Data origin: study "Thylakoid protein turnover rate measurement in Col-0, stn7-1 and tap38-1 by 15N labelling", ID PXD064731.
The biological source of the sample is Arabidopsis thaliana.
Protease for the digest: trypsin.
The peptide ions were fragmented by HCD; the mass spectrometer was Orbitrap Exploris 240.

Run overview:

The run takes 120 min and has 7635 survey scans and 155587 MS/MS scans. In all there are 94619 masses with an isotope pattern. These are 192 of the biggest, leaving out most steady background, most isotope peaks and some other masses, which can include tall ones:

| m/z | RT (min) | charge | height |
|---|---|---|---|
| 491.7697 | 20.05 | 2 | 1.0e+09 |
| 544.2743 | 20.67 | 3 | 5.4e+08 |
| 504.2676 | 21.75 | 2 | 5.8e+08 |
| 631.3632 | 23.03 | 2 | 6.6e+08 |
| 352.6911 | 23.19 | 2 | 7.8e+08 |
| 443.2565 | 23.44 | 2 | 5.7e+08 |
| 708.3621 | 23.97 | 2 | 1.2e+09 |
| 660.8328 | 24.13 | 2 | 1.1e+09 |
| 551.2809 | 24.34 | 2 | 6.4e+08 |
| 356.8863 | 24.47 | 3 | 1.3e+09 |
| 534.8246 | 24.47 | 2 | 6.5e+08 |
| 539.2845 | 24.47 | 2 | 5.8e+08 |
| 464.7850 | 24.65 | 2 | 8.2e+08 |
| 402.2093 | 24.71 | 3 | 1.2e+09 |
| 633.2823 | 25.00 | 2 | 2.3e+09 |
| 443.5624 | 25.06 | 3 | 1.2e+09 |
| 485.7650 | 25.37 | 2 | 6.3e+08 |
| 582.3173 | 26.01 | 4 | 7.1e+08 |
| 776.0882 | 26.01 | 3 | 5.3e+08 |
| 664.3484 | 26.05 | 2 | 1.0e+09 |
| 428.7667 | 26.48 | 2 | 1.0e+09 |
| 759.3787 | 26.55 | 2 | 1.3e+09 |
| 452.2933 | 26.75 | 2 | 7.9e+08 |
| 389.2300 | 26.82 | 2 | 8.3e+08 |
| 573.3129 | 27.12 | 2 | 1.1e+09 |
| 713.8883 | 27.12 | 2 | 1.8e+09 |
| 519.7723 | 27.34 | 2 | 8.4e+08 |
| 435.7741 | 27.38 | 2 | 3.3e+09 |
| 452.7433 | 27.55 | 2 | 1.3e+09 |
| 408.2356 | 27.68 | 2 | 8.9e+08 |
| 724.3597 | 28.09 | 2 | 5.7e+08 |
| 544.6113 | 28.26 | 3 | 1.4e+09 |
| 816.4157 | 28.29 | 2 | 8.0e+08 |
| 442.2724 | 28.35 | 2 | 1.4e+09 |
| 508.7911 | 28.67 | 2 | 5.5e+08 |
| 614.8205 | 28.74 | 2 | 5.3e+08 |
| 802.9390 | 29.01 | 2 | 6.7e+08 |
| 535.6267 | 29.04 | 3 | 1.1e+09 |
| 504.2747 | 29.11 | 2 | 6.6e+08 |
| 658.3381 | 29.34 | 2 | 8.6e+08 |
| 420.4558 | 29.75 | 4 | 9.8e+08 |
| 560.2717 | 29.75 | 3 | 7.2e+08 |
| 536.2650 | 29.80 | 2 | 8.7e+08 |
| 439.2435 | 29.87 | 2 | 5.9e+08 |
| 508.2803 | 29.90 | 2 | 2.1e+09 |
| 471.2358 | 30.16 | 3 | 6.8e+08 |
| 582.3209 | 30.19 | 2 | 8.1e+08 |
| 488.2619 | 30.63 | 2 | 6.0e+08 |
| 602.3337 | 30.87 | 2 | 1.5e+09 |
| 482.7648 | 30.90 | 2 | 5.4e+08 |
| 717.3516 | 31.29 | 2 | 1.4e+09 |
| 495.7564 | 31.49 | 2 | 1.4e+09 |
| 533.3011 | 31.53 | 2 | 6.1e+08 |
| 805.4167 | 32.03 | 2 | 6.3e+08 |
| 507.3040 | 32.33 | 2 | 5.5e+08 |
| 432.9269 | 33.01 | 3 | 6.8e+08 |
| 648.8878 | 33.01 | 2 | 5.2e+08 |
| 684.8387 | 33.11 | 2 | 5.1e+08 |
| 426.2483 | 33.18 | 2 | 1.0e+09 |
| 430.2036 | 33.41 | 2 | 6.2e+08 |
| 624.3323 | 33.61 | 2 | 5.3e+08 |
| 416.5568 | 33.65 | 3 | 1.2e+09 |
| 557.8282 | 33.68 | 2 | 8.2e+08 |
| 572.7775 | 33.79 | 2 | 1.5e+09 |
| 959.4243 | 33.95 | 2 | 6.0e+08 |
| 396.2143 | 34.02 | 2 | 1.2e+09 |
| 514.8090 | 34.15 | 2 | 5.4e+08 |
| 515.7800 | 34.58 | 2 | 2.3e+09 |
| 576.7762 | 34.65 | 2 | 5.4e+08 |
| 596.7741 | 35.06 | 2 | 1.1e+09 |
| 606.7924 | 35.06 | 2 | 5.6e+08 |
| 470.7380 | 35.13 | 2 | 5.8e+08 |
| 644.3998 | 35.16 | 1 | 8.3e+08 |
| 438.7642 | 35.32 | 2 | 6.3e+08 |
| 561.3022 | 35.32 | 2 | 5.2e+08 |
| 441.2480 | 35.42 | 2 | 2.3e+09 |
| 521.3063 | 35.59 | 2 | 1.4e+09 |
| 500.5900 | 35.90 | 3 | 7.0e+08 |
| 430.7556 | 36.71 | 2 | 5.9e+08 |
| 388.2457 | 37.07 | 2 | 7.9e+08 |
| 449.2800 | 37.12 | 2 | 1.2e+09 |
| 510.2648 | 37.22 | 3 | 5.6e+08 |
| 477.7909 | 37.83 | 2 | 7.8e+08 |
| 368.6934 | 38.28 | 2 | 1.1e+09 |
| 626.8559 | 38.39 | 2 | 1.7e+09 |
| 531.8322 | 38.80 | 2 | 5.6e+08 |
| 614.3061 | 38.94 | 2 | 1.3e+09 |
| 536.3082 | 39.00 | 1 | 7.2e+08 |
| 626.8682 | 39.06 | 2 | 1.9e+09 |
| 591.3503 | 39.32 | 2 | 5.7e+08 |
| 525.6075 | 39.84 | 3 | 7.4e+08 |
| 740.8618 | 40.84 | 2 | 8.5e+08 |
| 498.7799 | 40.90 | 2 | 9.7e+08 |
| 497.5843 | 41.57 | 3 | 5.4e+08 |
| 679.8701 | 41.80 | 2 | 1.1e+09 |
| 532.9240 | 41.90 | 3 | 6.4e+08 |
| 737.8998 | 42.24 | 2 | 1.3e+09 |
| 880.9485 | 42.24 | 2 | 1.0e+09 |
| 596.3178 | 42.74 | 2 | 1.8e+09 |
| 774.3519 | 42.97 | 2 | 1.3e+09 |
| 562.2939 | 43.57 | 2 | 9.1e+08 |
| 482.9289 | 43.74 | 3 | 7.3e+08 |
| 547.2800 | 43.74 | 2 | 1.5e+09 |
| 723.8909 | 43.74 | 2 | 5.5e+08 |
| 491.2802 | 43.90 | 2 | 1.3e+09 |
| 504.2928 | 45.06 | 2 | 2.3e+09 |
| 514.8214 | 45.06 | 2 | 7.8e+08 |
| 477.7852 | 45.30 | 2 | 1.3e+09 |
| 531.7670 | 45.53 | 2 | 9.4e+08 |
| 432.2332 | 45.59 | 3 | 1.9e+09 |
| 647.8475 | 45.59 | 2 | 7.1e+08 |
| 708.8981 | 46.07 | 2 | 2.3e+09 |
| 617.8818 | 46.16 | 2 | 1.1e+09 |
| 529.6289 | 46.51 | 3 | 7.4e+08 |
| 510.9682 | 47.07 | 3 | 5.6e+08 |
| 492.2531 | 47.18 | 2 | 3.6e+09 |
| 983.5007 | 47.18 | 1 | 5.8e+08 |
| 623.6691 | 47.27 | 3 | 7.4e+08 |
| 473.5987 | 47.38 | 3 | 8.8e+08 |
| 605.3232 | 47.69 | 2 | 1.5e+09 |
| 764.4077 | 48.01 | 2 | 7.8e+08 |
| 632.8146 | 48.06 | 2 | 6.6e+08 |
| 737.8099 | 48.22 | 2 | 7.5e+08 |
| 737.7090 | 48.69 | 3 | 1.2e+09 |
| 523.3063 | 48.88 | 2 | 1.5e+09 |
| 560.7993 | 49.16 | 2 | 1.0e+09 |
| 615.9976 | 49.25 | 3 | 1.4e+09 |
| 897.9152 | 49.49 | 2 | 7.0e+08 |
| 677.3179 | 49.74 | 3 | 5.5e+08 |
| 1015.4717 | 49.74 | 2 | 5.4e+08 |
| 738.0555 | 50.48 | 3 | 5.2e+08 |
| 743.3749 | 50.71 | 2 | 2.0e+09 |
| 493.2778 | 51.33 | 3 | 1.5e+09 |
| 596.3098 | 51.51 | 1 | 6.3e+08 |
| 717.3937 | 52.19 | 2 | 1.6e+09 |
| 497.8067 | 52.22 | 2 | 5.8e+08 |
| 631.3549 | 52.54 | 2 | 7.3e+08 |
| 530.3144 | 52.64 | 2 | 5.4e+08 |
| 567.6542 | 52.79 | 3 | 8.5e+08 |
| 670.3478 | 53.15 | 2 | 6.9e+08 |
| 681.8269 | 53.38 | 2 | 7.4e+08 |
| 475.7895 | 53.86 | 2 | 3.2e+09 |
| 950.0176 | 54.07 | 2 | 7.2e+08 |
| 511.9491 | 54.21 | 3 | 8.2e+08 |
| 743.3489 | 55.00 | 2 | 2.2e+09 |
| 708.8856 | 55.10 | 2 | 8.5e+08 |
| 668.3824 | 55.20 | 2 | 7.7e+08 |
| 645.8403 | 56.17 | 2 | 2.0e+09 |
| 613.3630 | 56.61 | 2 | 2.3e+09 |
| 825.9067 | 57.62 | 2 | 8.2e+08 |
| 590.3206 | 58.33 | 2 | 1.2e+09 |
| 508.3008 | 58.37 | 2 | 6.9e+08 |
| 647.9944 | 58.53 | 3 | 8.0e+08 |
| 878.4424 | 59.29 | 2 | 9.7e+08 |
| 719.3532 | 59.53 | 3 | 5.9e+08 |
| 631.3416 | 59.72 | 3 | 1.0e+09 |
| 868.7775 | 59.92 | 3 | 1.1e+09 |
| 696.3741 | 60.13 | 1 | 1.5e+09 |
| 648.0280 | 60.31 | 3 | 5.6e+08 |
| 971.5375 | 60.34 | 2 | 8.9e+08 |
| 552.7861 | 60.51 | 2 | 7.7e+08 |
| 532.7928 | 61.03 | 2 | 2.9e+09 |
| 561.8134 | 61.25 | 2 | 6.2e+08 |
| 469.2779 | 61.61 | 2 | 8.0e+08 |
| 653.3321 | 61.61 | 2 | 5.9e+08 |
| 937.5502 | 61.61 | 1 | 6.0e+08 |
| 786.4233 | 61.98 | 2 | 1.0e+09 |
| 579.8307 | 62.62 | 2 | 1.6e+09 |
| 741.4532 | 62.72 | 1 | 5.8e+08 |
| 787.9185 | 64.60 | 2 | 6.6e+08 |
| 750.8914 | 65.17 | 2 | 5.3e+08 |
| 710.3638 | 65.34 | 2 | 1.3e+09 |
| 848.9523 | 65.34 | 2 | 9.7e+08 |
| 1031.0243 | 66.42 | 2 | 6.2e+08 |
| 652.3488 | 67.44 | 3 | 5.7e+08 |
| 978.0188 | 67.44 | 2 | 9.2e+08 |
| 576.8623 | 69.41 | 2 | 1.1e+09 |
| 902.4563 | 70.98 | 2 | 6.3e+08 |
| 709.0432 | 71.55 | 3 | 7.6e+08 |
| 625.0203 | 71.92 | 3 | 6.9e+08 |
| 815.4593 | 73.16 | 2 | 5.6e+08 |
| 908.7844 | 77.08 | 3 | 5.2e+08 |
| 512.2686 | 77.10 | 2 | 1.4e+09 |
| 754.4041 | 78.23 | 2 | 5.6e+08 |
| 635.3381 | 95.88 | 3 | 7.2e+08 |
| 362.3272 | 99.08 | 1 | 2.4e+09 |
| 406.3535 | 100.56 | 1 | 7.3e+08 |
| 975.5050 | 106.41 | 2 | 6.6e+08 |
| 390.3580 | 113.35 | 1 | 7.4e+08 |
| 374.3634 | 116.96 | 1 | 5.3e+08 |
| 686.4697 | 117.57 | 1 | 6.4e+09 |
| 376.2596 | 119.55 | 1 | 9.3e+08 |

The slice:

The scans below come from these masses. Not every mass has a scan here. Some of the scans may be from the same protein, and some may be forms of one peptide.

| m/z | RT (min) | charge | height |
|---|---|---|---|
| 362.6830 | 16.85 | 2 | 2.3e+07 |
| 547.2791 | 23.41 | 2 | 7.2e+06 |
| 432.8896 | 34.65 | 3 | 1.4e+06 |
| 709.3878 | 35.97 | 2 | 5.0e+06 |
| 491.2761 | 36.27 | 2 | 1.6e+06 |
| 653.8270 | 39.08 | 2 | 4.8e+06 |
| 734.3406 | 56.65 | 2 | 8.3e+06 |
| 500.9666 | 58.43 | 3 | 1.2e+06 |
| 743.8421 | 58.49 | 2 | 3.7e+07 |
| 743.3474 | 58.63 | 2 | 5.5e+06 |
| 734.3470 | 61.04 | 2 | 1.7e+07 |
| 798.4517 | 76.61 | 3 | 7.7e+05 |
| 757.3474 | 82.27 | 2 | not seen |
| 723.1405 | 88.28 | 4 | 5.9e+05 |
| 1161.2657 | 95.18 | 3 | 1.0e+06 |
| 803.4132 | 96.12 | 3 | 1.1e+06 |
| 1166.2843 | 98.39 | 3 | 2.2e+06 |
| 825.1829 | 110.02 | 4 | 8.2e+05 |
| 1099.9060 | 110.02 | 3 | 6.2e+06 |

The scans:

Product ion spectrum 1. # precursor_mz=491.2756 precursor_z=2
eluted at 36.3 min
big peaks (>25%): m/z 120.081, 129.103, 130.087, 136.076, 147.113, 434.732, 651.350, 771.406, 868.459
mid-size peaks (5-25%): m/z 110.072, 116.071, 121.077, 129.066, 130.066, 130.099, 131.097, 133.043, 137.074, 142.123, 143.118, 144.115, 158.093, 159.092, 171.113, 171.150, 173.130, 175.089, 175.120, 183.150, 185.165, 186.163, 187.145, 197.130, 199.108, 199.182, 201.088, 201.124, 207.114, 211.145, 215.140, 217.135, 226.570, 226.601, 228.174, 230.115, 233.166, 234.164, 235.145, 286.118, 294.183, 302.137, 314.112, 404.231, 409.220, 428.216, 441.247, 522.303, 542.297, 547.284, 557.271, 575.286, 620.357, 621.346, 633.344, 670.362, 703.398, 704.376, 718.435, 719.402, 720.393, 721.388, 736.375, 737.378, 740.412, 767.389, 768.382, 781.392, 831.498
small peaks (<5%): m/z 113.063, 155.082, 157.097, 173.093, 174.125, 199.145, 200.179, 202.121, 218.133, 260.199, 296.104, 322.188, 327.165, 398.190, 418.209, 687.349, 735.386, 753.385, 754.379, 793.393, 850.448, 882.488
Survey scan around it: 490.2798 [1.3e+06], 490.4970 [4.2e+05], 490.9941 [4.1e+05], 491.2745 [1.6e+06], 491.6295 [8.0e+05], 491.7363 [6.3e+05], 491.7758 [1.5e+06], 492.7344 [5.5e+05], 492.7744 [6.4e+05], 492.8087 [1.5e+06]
Fragment ions:
y_1 +K 147.113
y_2 +F 294.183
y_3 +F 441.247
y_4 +T 542.297
y_5 +Q 670.362
y_6 +T 771.406
y_7 +P 868.459
y_7 2+ 434.732
b_2 +LP 211.145
y_1-H2O 129.103
y_1-NH3 130.087
y_5-NH3 2+ 327.165
y_6-H2O 753.385
y_6-NH3 754.379
y_7-H2O 850.448
a_2 183.150
internal PTQT 428.216
internal PTQTF 575.286
imm(F) 120.081
Matches:
1) LPTQTFFK | 99%
From: hypothetical protein (At4g01995, A0A654FL43)

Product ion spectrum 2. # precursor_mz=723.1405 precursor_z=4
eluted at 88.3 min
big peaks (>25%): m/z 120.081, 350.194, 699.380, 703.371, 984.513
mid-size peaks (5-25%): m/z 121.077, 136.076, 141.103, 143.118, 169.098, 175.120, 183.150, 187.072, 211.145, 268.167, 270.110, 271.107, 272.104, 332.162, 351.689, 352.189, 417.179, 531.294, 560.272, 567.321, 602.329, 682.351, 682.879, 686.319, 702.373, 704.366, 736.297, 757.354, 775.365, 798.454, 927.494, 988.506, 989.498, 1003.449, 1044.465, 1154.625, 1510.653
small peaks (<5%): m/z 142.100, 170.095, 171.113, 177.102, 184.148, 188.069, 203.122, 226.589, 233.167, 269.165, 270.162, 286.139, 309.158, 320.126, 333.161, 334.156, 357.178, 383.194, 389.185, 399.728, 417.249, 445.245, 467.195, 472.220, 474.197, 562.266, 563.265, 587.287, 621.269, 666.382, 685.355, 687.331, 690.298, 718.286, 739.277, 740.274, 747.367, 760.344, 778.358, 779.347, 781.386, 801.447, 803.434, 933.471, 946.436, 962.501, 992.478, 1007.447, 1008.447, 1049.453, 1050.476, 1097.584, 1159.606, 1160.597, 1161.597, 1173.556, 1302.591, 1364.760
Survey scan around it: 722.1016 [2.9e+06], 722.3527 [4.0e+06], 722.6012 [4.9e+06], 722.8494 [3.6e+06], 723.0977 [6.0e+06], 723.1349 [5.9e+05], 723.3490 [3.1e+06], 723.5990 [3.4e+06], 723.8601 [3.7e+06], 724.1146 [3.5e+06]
Fragment ions: none
Matches: no confident match

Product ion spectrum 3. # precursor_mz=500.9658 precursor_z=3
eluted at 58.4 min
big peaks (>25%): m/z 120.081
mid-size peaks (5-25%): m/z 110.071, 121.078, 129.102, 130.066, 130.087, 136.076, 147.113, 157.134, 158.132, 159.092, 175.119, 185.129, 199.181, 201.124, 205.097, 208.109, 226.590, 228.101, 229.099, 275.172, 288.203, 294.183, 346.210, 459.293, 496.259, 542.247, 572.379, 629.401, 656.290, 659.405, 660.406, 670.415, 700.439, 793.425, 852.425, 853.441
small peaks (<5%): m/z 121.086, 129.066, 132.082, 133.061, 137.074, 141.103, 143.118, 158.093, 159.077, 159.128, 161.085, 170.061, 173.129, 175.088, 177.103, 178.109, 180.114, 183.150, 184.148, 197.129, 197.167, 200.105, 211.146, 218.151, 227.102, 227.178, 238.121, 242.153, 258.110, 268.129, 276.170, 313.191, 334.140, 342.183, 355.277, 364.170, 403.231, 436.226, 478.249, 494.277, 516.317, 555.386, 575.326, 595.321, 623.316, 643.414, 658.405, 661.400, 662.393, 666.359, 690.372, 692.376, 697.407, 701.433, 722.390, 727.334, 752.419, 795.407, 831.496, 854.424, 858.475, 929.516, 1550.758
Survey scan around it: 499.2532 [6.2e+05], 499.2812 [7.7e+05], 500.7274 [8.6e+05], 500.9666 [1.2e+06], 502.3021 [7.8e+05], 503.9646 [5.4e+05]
Fragment ions:
y_1 +K 147.113
y_2 +A 218.151
y_3 +G 275.172
y_4 +A 346.210
y_5 +I 459.293
y_6 +L 572.379
y_7 +A 643.414
y_8 +G 700.439
b_3 +KLI 355.277
b_5 +SL 555.386
b_6 +D 670.415
b_8 +MG 858.475
b_9 +A 929.516
y_1-H2O 129.102
y_1-NH3 130.087
y_2-NH3 201.124
Matches:
1) KLISLDMGALIAGAK | 99%
From: Chaperone protein ClpB3, chloroplastic (CLPB3, Q9LF37)

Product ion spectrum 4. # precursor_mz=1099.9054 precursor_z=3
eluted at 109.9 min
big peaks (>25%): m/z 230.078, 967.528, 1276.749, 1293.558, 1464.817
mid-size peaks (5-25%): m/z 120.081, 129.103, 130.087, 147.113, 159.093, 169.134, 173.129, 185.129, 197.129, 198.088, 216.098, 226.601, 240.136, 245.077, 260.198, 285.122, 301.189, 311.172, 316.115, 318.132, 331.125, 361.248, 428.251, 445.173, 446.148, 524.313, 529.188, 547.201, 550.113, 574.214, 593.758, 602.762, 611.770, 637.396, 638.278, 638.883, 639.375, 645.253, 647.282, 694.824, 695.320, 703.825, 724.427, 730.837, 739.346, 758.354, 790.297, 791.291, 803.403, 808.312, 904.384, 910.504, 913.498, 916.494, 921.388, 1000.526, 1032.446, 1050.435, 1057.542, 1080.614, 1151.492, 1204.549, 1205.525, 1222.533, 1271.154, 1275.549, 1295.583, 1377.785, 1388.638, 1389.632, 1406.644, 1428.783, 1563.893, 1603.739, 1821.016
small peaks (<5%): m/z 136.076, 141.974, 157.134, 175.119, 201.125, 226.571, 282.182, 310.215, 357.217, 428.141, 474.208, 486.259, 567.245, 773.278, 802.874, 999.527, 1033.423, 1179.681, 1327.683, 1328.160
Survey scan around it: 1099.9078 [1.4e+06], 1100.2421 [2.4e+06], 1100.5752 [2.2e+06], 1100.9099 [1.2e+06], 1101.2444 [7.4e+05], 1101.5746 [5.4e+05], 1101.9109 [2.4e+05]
Fragment ions:
y_1 +K 147.113
y_2 +L 260.198
y_3 +T 361.248
y_4 +Y 524.313
y_5 +L 637.396
y_6 +S 724.427
y_7 +W 910.504
y_8 +G 967.528
y_9 +I 1080.614
y_10 +V 1179.681
y_11 +P 1276.749
y_12 +T 1377.785
y_13 +S 1464.817
y_14 +V 1563.893
y_17 +GSL 1821.016
b_2 +DN 230.078
b_3 +T 331.125
b_4 +D 446.148
b_5 +T 547.201
b_8 +GGF 808.312
b_9 +L 921.388
b_10 +E 1050.435
b_11 +T 1151.492
b_12 +A 1222.533
b_13 +A 1293.558
b_14 +I 1406.644
y_1-H2O 129.103
y_1-NH3 130.087
b_4-H2O 428.141
b_5-H2O 529.188
b_8-H2O 790.297
b_8-NH3 791.291
b_9-NH3 904.384
b_10-H2O 1032.446
b_10-NH3 1033.423
b_13-H2O 1275.549
b_14-H2O 1388.638
b_14-NH3 1389.632
b_17-H2O 1603.739
internal AI-CO 157.134
internal PV-CO 169.134
internal SL-CO 173.129
internal AI 185.129
internal PV 197.129
internal NT-H2O 198.088
internal SL 201.125
internal NT 216.098
internal PVI 310.215
internal TDT 318.132
internal TAAI 357.217
imm(F) 120.081
imm(Y) 136.076
imm(W) 159.093
Matches:
1) DNTDTGGFLETAAIAGSLVSTPVIGWSLYTLK | 99%
From: Uncharacterized protein T3A5.60 (T3A5.60, Q9SCQ8)

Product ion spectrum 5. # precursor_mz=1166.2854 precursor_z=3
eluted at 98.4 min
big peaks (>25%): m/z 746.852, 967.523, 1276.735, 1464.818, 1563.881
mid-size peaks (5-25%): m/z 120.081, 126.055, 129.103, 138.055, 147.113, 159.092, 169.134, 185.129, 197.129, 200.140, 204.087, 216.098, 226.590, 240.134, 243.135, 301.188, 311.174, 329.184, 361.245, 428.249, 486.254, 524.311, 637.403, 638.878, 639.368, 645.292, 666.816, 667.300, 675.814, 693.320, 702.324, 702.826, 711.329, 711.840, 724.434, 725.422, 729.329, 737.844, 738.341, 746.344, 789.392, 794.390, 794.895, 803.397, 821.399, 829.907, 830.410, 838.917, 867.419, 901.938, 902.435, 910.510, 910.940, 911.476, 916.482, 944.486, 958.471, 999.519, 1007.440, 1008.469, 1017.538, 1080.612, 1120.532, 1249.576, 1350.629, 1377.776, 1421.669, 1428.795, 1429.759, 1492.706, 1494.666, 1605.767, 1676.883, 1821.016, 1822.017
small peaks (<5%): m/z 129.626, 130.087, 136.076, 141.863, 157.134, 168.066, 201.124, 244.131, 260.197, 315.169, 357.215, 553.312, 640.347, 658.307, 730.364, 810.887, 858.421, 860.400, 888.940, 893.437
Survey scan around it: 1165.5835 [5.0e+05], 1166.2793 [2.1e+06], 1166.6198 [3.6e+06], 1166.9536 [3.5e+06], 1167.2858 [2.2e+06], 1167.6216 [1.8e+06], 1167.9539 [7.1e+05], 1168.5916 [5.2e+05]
Against scan 4, this peptide measures about 199.14 Da heavier. Shared peaks include scan 4's y_7, y_8, y_9, y_11, y_12, y_13, y_14 and y_17. Moved by the same mass: that scan's b_4 to 645.292 (b_6 here), b_5 to 746.344 (b_7 here), b_8 to 1007.440 (b_10 here), b_9 to 1120.532 (b_11 here), b_10 to 1249.576 (b_12 here).
Fragment ions:
y_1 +K 147.113
y_2 +L 260.197
y_3 +T 361.245
y_4 +Y 524.311
y_5 +L 637.403
y_6 +S 724.434
y_7 +W 910.510
y_8 +G 967.523
y_9 +I 1080.612
y_11 +PV 1276.735
y_11 2+ 638.878
y_12 +T 1377.776
y_13 +S 1464.818
y_14 +V 1563.881
y_17 +GSL 1821.016
b_2 +AK 200.140
b_3 +D 315.169
b_6 +NTD 645.292
b_7 +T 746.344
b_10 +GGF 1007.440
b_11 +L 1120.532
b_12 +E 1249.576
b_13 +T 1350.629
b_13 2+ 675.814
b_14 +A 1421.669
b_14 2+ 711.329
b_15 +A 1492.706
b_15 2+ 746.852
b_16 +I 1605.767
b_16 2+ 803.397
b_17 2+ +A 838.917
b_18 2+ +G 867.419
b_19 2+ +S 910.940
y_1-H2O 129.103
y_1-NH3 130.087
b_13-H2O 2+ 666.816
b_13-NH3 2+ 667.300
b_14-H2O 2+ 702.324
b_14-NH3 2+ 702.826
b_15-H2O 2+ 737.844
b_15-NH3 2+ 738.341
b_16-H2O 2+ 794.390
b_17-H2O 2+ 829.907
b_17-NH3 2+ 830.410
b_18-H2O 2+ 858.421
b_19-H2O 2+ 901.938
b_19-NH3 2+ 902.435
b_20-H2O 2+ 958.471
internal AI-CO 157.134
internal PV-CO 169.134
internal AI 185.129
internal PV 197.129
internal SL 201.124
internal NT 216.098
internal LE 243.135
internal KD 244.131
internal IAGS 329.184
internal TAAI 357.215
internal PVIGW 553.312
internal PVIGWS 640.347
imm(F) 120.081
imm(Y) 136.076
imm(W) 159.092
b_16-H2O 2+ iso1 794.895
y_17 iso1 1822.017
Matches:
1) AKDNTDTGGFLETAAIAGSLVSTPVIGWSLYTLK | 99%
From: Uncharacterized protein T3A5.60 (T3A5.60, Q9SCQ8)

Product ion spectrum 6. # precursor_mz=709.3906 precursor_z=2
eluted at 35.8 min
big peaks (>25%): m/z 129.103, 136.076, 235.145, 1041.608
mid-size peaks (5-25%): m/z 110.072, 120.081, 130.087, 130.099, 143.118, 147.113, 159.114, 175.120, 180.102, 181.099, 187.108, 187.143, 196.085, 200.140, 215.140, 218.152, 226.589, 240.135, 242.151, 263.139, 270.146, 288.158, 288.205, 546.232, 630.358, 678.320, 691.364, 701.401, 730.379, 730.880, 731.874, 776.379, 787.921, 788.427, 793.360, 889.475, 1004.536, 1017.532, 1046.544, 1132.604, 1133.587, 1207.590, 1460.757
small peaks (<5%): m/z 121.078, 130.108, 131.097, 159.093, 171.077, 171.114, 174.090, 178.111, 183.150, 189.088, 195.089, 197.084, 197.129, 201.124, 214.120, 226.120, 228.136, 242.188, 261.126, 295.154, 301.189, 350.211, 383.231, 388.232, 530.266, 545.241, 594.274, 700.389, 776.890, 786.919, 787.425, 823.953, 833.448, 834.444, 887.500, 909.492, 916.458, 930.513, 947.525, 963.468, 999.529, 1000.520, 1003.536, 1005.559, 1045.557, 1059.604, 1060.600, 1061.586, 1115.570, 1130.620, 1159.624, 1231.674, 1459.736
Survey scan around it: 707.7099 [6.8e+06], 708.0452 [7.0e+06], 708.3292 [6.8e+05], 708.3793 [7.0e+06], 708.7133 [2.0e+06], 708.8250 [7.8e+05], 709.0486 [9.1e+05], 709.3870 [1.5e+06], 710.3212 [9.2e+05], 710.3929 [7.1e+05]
Fragment ions:
y_1 +R 175.120
y_4 +GGV 388.232
y_6 +LE 630.358
y_7 +A 701.401
y_9 +TS 889.475
y_10 +Q 1017.532
y_11 +L 1130.620
y_12 +T 1231.674
b_2 +SV 187.108
b_3 +T 288.158
b_8 788.427
y_10-H2O 999.529
y_10-NH3 1000.520
b_3-H2O 270.146
b_4-H2O 383.231
a_2 159.114
precursor-H2O 2+ 700.389
internal GGV 214.120
Matches:
1) SVTLQTSALEGGVR | 99%
From: Probable ribose-5-phosphate isomerase 4, chloroplastic (RPI4, Q9FI13)

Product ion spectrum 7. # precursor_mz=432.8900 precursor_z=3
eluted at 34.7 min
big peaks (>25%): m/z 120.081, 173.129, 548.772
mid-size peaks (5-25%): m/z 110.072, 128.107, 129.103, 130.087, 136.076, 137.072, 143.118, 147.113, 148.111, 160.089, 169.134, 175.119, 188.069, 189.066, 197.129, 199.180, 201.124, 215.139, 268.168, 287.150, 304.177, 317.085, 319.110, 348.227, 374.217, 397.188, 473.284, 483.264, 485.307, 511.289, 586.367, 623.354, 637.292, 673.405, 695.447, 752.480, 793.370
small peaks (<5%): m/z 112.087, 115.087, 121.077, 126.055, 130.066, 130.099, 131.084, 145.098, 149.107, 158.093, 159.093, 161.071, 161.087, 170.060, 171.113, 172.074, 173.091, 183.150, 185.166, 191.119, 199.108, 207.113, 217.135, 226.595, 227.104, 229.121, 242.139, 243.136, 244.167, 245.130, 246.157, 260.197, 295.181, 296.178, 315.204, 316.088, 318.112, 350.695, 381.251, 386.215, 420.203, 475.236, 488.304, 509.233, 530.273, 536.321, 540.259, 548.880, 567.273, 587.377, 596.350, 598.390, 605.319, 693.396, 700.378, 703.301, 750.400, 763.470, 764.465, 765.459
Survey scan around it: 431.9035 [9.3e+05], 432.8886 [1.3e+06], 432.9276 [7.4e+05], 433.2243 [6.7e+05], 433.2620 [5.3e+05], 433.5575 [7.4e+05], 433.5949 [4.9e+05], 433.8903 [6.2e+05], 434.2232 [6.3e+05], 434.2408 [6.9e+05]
Fragment ions:
y_1 +R 175.119
y_3 +MN 420.203
y_4 +F 567.273
y_6 +PE 793.370
y_6 2+ 397.188
y_7 2+ +R 475.236
y_8 2+ +F 548.772
y_9 2+ +I 605.319
b_2 +SI 201.124
y_1-NH3 158.093
y_8-NH3 2+ 540.259
a_2 173.129
internal FRPE 530.273
imm(R-NH3) 112.087
imm(F) 120.081
Matches:
1) SIFRPEFMNR | 99%
From: Chaperone protein ClpB3, chloroplastic (CLPB3, Q9LF37)
Further peaks fit a co-eluting peptide: IGPLGLAPK [z=2] - y_1 147.113, b_2 171.113, y_2 244.167, b_3 268.168, y_3 315.204, b_4 381.251, y_5 485.307, y_6 598.390, y_7 695.447

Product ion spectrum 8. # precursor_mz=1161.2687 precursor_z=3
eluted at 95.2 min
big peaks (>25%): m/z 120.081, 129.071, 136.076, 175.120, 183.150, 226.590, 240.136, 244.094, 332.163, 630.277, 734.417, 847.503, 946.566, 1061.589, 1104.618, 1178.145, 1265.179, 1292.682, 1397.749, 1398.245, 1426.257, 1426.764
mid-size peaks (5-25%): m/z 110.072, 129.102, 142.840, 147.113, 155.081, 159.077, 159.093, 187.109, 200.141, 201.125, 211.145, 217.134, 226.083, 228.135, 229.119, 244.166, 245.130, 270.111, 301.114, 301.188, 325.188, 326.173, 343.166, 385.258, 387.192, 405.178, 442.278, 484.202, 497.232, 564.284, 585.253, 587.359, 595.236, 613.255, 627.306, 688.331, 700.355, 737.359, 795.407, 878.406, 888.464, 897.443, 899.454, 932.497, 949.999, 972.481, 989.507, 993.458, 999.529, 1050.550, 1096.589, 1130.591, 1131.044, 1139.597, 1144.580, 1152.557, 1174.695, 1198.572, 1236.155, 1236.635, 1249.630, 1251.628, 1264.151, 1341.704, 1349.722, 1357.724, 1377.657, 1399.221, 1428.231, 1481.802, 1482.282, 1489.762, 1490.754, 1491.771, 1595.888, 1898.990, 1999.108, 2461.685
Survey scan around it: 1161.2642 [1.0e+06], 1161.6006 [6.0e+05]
Fragment ions:
y_1 +R 175.120
y_3 +PI 385.258
y_5 +TT 587.359
y_6 +F 734.417
y_7 +I 847.503
y_8 +V 946.566
y_9 +D 1061.589
y_10 +L 1174.695
y_14 1595.888
y_17 +TSD 1898.990
y_17 2+ 949.999
y_18 2+ +V 999.529
y_20 2+ +PI 1104.618
y_21 2+ +F 1178.145
y_23 2+ +GD 1264.151
y_24 2+ +G 1292.682
y_26 2+ +PL 1397.749
y_27 2+ +G 1426.257
y_28 2+ +E 1490.754
b_2 +AS 159.077
b_4 +VE 387.192
b_6 +NE 630.277
b_9 +GPL 897.443
y_28-NH3 2+ 1482.282
b_3-H2O 240.136
b_5-NH3 484.202
b_6-NH3 613.255
b_11-H2O 993.458
internal LGG 228.135
internal NEG 301.114
internal GPLG 325.188
imm(H) 110.072
imm(F) 120.081
y_26 2+ iso1 1398.245
y_27 2+ iso1 1426.764
Matches:
1) ASVENEGPLGGDFPIVTSDGHNILDVIFTTPIR selected as M+1 | 99%
From: Probable ribose-5-phosphate isomerase 4, chloroplastic (RPI4, Q9FI13)

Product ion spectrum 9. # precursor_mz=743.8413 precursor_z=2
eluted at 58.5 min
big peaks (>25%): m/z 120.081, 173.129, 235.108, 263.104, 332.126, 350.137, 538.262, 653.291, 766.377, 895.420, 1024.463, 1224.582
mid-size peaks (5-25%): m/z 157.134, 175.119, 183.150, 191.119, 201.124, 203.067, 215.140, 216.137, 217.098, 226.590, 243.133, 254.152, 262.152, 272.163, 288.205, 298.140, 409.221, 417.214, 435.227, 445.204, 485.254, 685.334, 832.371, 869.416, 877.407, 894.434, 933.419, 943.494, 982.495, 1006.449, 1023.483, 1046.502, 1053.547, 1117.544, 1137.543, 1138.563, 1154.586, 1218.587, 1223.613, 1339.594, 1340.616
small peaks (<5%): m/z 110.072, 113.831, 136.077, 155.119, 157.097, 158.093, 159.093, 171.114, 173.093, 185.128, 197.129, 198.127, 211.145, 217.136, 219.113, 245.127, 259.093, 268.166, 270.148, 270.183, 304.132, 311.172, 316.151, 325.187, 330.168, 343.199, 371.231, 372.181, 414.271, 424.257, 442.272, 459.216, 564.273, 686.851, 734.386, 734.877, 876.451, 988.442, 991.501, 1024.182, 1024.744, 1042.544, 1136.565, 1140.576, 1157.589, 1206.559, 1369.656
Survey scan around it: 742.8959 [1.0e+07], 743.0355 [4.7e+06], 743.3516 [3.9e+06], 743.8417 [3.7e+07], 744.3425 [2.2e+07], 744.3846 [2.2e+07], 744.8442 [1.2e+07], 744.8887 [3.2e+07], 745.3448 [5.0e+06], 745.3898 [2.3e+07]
Fragment ions:
y_1 +R 175.119
y_2 +S 262.152
y_3 +F 409.221
y_4 +E 538.262
y_5 +D 653.291
y_6 +L 766.377
y_7 +Q[+0.9840] 895.420
y_8 +E 1024.463
y_9 +L 1137.543
y_10 +S 1224.582
b_2 +FD 263.104
b_3 +S 350.137
y_1-NH3 158.093
y_2-NH3 245.127
y_7-H2O 877.407
y_8-H2O 1006.449
y_10-H2O 1206.559
b_3-H2O 332.126
a_2 235.108
internal SL-CO 173.129
internal SL 201.124
internal DS 203.067
internal LE-CO 215.140
internal LE 243.133
internal EQ[+0.9840] 259.093
internal DSL-H2O 298.140
internal DSL 316.151
internal SLE 330.168
internal LEQ[+0.9840] 372.181
imm(F) 120.081
Matches:
1) FDSLEQ[+0.9840]LDEFSR | 99%
From: Cytochrome b559 subunit alpha (psbE, P56779)

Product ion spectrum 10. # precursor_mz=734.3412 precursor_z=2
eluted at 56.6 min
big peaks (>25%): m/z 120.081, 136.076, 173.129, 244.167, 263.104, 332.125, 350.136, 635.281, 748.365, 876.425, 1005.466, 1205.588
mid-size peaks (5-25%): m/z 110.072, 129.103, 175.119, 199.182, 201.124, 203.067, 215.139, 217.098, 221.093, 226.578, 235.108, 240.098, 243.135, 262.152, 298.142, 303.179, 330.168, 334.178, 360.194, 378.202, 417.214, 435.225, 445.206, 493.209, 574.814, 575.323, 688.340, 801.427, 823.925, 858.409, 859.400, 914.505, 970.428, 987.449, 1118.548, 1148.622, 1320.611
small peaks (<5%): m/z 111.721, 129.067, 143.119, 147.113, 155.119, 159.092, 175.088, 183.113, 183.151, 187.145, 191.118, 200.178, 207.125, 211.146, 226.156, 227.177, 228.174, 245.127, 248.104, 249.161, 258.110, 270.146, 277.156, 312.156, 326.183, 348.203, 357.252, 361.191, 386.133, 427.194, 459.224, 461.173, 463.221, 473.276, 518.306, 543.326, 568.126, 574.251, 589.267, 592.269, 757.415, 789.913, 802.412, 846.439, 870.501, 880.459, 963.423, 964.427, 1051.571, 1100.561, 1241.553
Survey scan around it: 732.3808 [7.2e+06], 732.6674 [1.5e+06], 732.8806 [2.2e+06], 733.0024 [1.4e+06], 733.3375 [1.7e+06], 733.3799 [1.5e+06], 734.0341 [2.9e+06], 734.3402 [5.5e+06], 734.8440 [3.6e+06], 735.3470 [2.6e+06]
Against scan 9, this peptide measures about 19.00 Da lighter. The peaks in common include scan 9's b_2, b_3, y_1 and y_2. Shifted by that mass: that scan's y_7 to 876.425, y_8 to 1005.466, y_9 to 1118.548, y_10 to 1205.588.
Fragment ions:
y_1 +R 175.119
y_2 +S 262.152
y_5 +D[-18.0106]EF 635.281
y_6 +L 748.365
y_7 +Q 876.425
y_8 +E 1005.466
y_9 +L 1118.548
y_10 +S 1205.588
y_11 +D 1320.611
b_2 +FD 263.104
b_3 +S 350.136
b_4 +L 463.221
b_5 +E 592.269
y_2-NH3 245.127
y_7-H2O 858.409
y_7-NH3 859.400
y_8-H2O 987.449
b_3-H2O 332.125
b_4-H2O 445.206
b_5-H2O 574.251
a_2 235.108
a_4 435.225
internal SL-CO 173.129
internal SL-H2O 183.113
internal SL 201.124
internal DS 203.067
internal LE-CO 215.139
internal EQ-H2O 240.098
internal LE 243.135
internal EQ 258.110
internal SLE-H2O 312.156
internal SLE 330.168
imm(F) 120.081
Matches:
1) FDSLEQLD[-18.0106]EFSR | 70%
2) FDSLEQLDE[-18.0106]FSR | 15%
From: Cytochrome b559 subunit alpha (psbE, P56779)

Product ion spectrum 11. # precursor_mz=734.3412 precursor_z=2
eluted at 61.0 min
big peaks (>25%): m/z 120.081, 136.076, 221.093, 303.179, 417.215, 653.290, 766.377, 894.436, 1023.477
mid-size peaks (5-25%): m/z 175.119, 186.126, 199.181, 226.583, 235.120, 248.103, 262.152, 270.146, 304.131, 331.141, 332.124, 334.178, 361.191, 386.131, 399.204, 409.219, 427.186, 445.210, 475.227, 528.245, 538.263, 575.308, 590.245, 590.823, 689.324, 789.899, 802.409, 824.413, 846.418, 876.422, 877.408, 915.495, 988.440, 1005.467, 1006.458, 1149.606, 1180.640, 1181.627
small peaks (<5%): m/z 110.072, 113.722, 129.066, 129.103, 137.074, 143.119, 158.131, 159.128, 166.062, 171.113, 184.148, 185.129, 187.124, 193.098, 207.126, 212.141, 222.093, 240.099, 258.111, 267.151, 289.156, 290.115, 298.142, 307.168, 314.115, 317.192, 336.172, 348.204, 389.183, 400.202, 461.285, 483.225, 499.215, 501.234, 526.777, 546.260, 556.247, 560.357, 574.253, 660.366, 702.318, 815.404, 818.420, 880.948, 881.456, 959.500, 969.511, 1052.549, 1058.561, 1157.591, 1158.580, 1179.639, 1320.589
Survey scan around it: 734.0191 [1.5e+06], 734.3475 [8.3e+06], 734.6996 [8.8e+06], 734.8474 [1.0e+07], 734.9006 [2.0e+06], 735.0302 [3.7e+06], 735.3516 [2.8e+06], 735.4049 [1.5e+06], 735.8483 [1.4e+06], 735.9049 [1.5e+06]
Compared with scan 9, the neutral mass is about 19.00 Da lighter. The peaks in common include scan 9's y_1, y_2, y_3, y_4, y_5 and y_6.
Fragment ions:
y_1 +R 175.119
y_2 +S 262.152
y_3 +F 409.219
y_4 +E 538.263
y_5 +D 653.290
y_6 +L 766.377
y_7 +Q 894.436
y_8 +E 1023.477
b_3 +FD[-18.0106]S 332.124
b_4 +L 445.210
b_5 +E 574.253
b_6 +Q 702.318
b_7 +L 815.404
y_7-H2O 876.422
y_7-NH3 877.408
y_8-H2O 1005.467
y_8-NH3 1006.458
b_3-H2O 314.115
b_5-H2O 556.247
a_3 304.131
a_4 417.215
a_5 546.260
internal D[-18.0106]SL 298.142
internal D[-18.0106]SLE 427.186
imm(F) 120.081
Matches:
1) FD[-18.0106]SLEQLDEFSR | 80%
2) FDS[-18.0106]LEQLDEFSR | 10%
From: Cytochrome b559 subunit alpha (psbE, P56779)

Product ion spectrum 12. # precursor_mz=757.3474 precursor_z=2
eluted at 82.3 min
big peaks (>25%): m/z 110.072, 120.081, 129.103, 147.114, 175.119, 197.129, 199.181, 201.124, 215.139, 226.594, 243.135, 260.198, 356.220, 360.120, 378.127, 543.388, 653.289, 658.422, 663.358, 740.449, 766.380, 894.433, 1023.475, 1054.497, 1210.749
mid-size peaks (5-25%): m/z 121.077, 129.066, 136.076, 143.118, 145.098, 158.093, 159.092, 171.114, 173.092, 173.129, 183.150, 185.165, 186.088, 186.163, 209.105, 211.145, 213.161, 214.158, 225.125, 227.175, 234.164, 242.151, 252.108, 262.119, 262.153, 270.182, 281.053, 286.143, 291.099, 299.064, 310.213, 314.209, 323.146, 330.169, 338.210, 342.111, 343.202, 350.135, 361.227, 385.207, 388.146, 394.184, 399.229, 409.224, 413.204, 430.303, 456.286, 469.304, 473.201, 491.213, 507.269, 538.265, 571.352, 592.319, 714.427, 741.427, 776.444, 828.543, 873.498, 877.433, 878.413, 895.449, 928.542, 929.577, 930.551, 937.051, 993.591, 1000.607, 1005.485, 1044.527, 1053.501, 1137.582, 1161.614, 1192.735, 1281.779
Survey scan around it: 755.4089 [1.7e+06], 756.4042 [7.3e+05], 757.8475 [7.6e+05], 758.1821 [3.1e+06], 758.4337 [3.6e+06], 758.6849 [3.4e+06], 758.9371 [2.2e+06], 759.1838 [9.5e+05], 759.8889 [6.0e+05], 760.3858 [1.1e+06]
Compared with scan 9, the neutral mass is about 27.01 Da heavier. Shared peaks include that scan's y_1, y_2, y_3, y_4, y_5 and y_6.
Fragment ions:
y_1 +R 175.119
y_2 +S 262.153
y_3 +F 409.224
y_4 +E 538.265
y_5 +D 653.289
y_6 +L 766.380
y_7 +Q 894.433
y_8 +E 1023.475
b_2 +[+27.9949]-FD 291.099
b_3 +S 378.127
b_4 +L 491.213
y_1-NH3 158.093
b_3-H2O 360.120
b_4-H2O 473.201
a_3 350.135
internal SLE 330.169
imm(F) 120.081
Matches:
1) [+27.9949]-FDSLEQLDEFSR | 85%
2) none of these | 15%
From: Cytochrome b559 subunit alpha (psbE, P56779)

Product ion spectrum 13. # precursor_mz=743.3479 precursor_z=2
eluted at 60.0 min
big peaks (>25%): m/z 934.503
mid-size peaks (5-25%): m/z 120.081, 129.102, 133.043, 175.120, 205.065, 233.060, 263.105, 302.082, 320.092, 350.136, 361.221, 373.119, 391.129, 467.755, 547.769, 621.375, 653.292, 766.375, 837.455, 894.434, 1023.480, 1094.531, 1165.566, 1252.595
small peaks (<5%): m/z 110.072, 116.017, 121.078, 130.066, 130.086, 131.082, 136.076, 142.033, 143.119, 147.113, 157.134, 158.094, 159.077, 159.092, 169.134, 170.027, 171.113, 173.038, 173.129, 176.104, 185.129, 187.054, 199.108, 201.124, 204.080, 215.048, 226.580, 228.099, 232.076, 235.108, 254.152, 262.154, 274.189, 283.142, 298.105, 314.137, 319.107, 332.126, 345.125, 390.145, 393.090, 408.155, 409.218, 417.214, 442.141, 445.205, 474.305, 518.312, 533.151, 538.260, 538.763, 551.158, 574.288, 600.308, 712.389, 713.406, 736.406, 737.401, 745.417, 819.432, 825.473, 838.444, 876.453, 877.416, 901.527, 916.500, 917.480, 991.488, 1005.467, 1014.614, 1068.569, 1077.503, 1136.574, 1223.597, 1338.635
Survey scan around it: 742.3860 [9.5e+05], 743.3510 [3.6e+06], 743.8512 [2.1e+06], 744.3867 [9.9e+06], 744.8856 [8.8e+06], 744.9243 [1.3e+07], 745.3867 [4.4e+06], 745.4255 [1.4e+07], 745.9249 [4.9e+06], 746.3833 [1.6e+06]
Relative to scan 9, this peptide measures about 0.99 Da lighter. The peaks in common include that scan's b_2, b_3, y_1, y_2, y_3, y_4, y_5 and y_6. Shifted by that mass: that scan's y_7 to 894.434, y_8 to 1023.480, y_9 to 1136.574, y_10 to 1223.597.
Fragment ions:
y_1 +R 175.120
y_2 +S 262.154
y_3 +F 409.218
y_4 +E 538.260
y_5 +D 653.292
y_6 +L 766.375
y_7 +Q 894.434
y_8 +E 1023.480
y_9 +L 1136.574
y_10 +S 1223.597
y_11 +D 1338.635
b_2 +FD 263.105
b_3 +S 350.136
y_1-NH3 158.094
y_7-NH3 877.416
y_8-H2O 1005.467
b_3-H2O 332.126
b_4-H2O 445.205
a_2 235.108
imm(F) 120.081
Matches:
1) FDSLEQLDEFSR | 99%
From: Cytochrome b559 subunit alpha (psbE, P56779)

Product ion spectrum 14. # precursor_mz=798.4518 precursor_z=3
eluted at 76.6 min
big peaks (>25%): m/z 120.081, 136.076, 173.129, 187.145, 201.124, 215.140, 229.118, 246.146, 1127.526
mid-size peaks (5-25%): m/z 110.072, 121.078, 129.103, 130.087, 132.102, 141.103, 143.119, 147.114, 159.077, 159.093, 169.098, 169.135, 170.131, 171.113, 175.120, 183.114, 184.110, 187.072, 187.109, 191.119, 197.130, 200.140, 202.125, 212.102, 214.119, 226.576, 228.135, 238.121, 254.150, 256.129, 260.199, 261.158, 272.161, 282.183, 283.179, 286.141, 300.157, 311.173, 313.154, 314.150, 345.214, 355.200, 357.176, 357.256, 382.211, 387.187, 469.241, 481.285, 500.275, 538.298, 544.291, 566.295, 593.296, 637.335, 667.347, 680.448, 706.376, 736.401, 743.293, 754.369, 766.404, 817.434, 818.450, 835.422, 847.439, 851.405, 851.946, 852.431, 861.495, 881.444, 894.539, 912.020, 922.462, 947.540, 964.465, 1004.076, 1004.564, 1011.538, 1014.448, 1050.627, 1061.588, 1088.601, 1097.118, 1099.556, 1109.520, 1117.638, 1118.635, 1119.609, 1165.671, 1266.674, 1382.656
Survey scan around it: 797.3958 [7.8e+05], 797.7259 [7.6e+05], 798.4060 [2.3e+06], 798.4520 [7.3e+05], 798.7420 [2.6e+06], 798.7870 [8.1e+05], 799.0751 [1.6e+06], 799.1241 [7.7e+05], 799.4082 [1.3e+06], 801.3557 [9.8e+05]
Fragment ions:
y_1 +K 147.114
y_2 +I 260.199
y_3 2+ +I 187.145
y_6 +HGL 680.448
y_8 +VD 894.539
y_10 +GV 1050.627
y_11 +D 1165.671
y_16 2+ 861.495
y_17 2+ +T 912.020
y_18 2+ +A 947.540
y_19 2+ +L 1004.076
y_20 2+ +D 1061.588
y_21 2+ +A 1097.118
b_2 +SL 201.124
b_3 +A 272.161
b_4 +D 387.187
b_5 +L 500.275
y_1-H2O 129.103
y_1-NH3 130.087
y_21-NH3 2+ 1088.601
b_2-H2O 183.114
b_3-H2O 254.150
a_2 173.129
internal IDG 286.141
internal LAD 300.157
imm(H) 110.072
Matches:
1) SLADLATSLDKIDGVVDHGLIIK | 99%
From: Probable ribose-5-phosphate isomerase 4, chloroplastic (RPI4, Q9FI13)

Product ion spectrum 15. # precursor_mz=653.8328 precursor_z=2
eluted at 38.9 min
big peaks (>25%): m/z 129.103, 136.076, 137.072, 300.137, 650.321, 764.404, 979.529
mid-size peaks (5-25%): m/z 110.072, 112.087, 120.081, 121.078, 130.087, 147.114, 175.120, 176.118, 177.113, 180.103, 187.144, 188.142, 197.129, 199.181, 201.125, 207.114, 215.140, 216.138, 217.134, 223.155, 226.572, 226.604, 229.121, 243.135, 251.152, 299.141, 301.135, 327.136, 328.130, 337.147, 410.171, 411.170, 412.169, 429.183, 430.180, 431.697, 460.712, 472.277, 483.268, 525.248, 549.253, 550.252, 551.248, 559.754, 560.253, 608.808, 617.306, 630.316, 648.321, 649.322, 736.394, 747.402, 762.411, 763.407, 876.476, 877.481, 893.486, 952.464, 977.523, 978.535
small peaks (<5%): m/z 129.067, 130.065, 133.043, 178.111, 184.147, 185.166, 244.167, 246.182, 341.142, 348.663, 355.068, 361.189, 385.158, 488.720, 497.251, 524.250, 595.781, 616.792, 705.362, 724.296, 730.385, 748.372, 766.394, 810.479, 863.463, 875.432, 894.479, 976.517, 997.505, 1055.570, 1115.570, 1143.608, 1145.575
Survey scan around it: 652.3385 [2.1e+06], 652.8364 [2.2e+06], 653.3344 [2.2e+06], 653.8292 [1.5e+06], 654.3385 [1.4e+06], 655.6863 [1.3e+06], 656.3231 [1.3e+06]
Fragment ions:
y_1 +R 175.120
y_6 648.321
y_7 +V 747.402
b_4 560.253
y_6-H2O 630.316
y_7-NH3 730.385
a_2 216.138
imm(R-NH3) 112.087
imm(C(cam)) 133.043
Matches:
1) KDC[+57.0215]RVSLEGSR | 30%
2) LDESVLWTESK | 20%
3) none of these | 50%
From: CBL-interacting serine/threonine-protein kinase 12 (CIPK12, Q9SN43), if the peptide is right

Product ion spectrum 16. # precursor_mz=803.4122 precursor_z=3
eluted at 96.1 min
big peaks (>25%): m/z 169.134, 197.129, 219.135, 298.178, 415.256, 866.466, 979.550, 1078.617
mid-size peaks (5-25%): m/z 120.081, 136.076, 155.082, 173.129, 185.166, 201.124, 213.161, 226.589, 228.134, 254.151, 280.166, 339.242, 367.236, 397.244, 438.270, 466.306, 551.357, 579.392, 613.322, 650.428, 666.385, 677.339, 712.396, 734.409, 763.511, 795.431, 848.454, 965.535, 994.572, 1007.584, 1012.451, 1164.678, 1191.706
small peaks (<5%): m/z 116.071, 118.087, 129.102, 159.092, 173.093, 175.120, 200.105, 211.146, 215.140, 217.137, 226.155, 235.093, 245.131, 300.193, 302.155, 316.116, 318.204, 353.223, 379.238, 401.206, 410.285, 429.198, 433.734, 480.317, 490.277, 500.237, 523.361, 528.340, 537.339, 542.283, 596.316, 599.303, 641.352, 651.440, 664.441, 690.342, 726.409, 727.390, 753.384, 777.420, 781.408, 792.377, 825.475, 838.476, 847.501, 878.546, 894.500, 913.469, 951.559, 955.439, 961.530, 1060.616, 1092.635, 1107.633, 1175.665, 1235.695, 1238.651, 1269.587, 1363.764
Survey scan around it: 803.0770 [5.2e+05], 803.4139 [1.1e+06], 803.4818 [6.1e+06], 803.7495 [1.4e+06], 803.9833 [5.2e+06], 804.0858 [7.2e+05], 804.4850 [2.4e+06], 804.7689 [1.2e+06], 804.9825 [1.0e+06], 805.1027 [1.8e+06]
Fragment ions:
y_1 +R 175.120
y_6 677.339
y_7 +D 792.377
y_8 +Y 955.439
y_9 +G 1012.451
y_12 +GSL 1269.587
b_2 +IN 228.134
b_9 913.469
b_8-NH3 781.408
imm(Y) 136.076
Matches:
1) INITDAAVDLLGSLGYDPNYGAR | 50%
2) none of these | 50%
From: Chaperone protein ClpB3, chloroplastic (CLPB3, Q9LF37), if the peptide is right

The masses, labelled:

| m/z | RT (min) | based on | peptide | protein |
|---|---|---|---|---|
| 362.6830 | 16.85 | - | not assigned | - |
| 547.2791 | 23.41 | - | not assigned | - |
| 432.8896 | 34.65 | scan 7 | SIFRPEFMNR | CLPB3 |
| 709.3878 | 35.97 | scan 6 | SVTLQTSALEGGVR | RPI4 |
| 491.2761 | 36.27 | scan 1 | LPTQTFFK | hypothetical protein (A0A654FL43) |
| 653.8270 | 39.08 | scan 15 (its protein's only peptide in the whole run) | KDC[+57.0215]RVSLEGSR (only a guess) | CIPK12, if the peptide is right (rests on one peptide) |
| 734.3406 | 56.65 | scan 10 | FDSLEQLD[-18.0106]EFSR (site uncertain) | psbE |
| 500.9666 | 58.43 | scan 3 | KLISLDMGALIAGAK | CLPB3 |
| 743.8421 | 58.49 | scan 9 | FDSLEQ[+0.9840]LDEFSR | psbE |
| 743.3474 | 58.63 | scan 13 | FDSLEQLDEFSR | psbE |
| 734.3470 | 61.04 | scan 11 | FD[-18.0106]SLEQLDEFSR (site uncertain) | psbE |
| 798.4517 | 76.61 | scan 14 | SLADLATSLDKIDGVVDHGLIIK | RPI4 |
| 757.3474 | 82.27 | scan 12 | [+27.9949]-FDSLEQLDEFSR | psbE |
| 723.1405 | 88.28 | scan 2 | not assigned | - |
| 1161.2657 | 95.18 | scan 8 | ASVENEGPLGGDFPIVTSDGHNILDVIFTTPIR selected as M+1 | RPI4 |
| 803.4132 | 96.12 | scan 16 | INITDAAVDLLGSLGYDPNYGAR (uncertain) | CLPB3, if the peptide is right |
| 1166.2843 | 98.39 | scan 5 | AKDNTDTGGFLETAAIAGSLVSTPVIGWSLYTLK | T3A5.60 |
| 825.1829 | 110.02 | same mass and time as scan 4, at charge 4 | DNTDTGGFLETAAIAGSLVSTPVIGWSLYTLK | T3A5.60 |
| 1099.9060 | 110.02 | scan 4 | DNTDTGGFLETAAIAGSLVSTPVIGWSLYTLK | T3A5.60 |

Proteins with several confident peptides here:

- Scans 3 and 7: 2 peptides of Chaperone protein ClpB3, chloroplastic (CLPB3, Q9LF37). These scans cover residues 312-326 and 831-840 of its 968 residues. Scan 16 may belong here too.
- Scans 4 and 5: 2 peptides of Uncharacterized protein T3A5.60 (T3A5.60, Q9SCQ8). These scans cover residues 35-68 of its 319 residues.
- Scans 6, 8 and 14: 3 peptides of Probable ribose-5-phosphate isomerase 4, chloroplastic (RPI4, Q9FI13). These scans cover residues 205-260 and 275-288 of its 296 residues.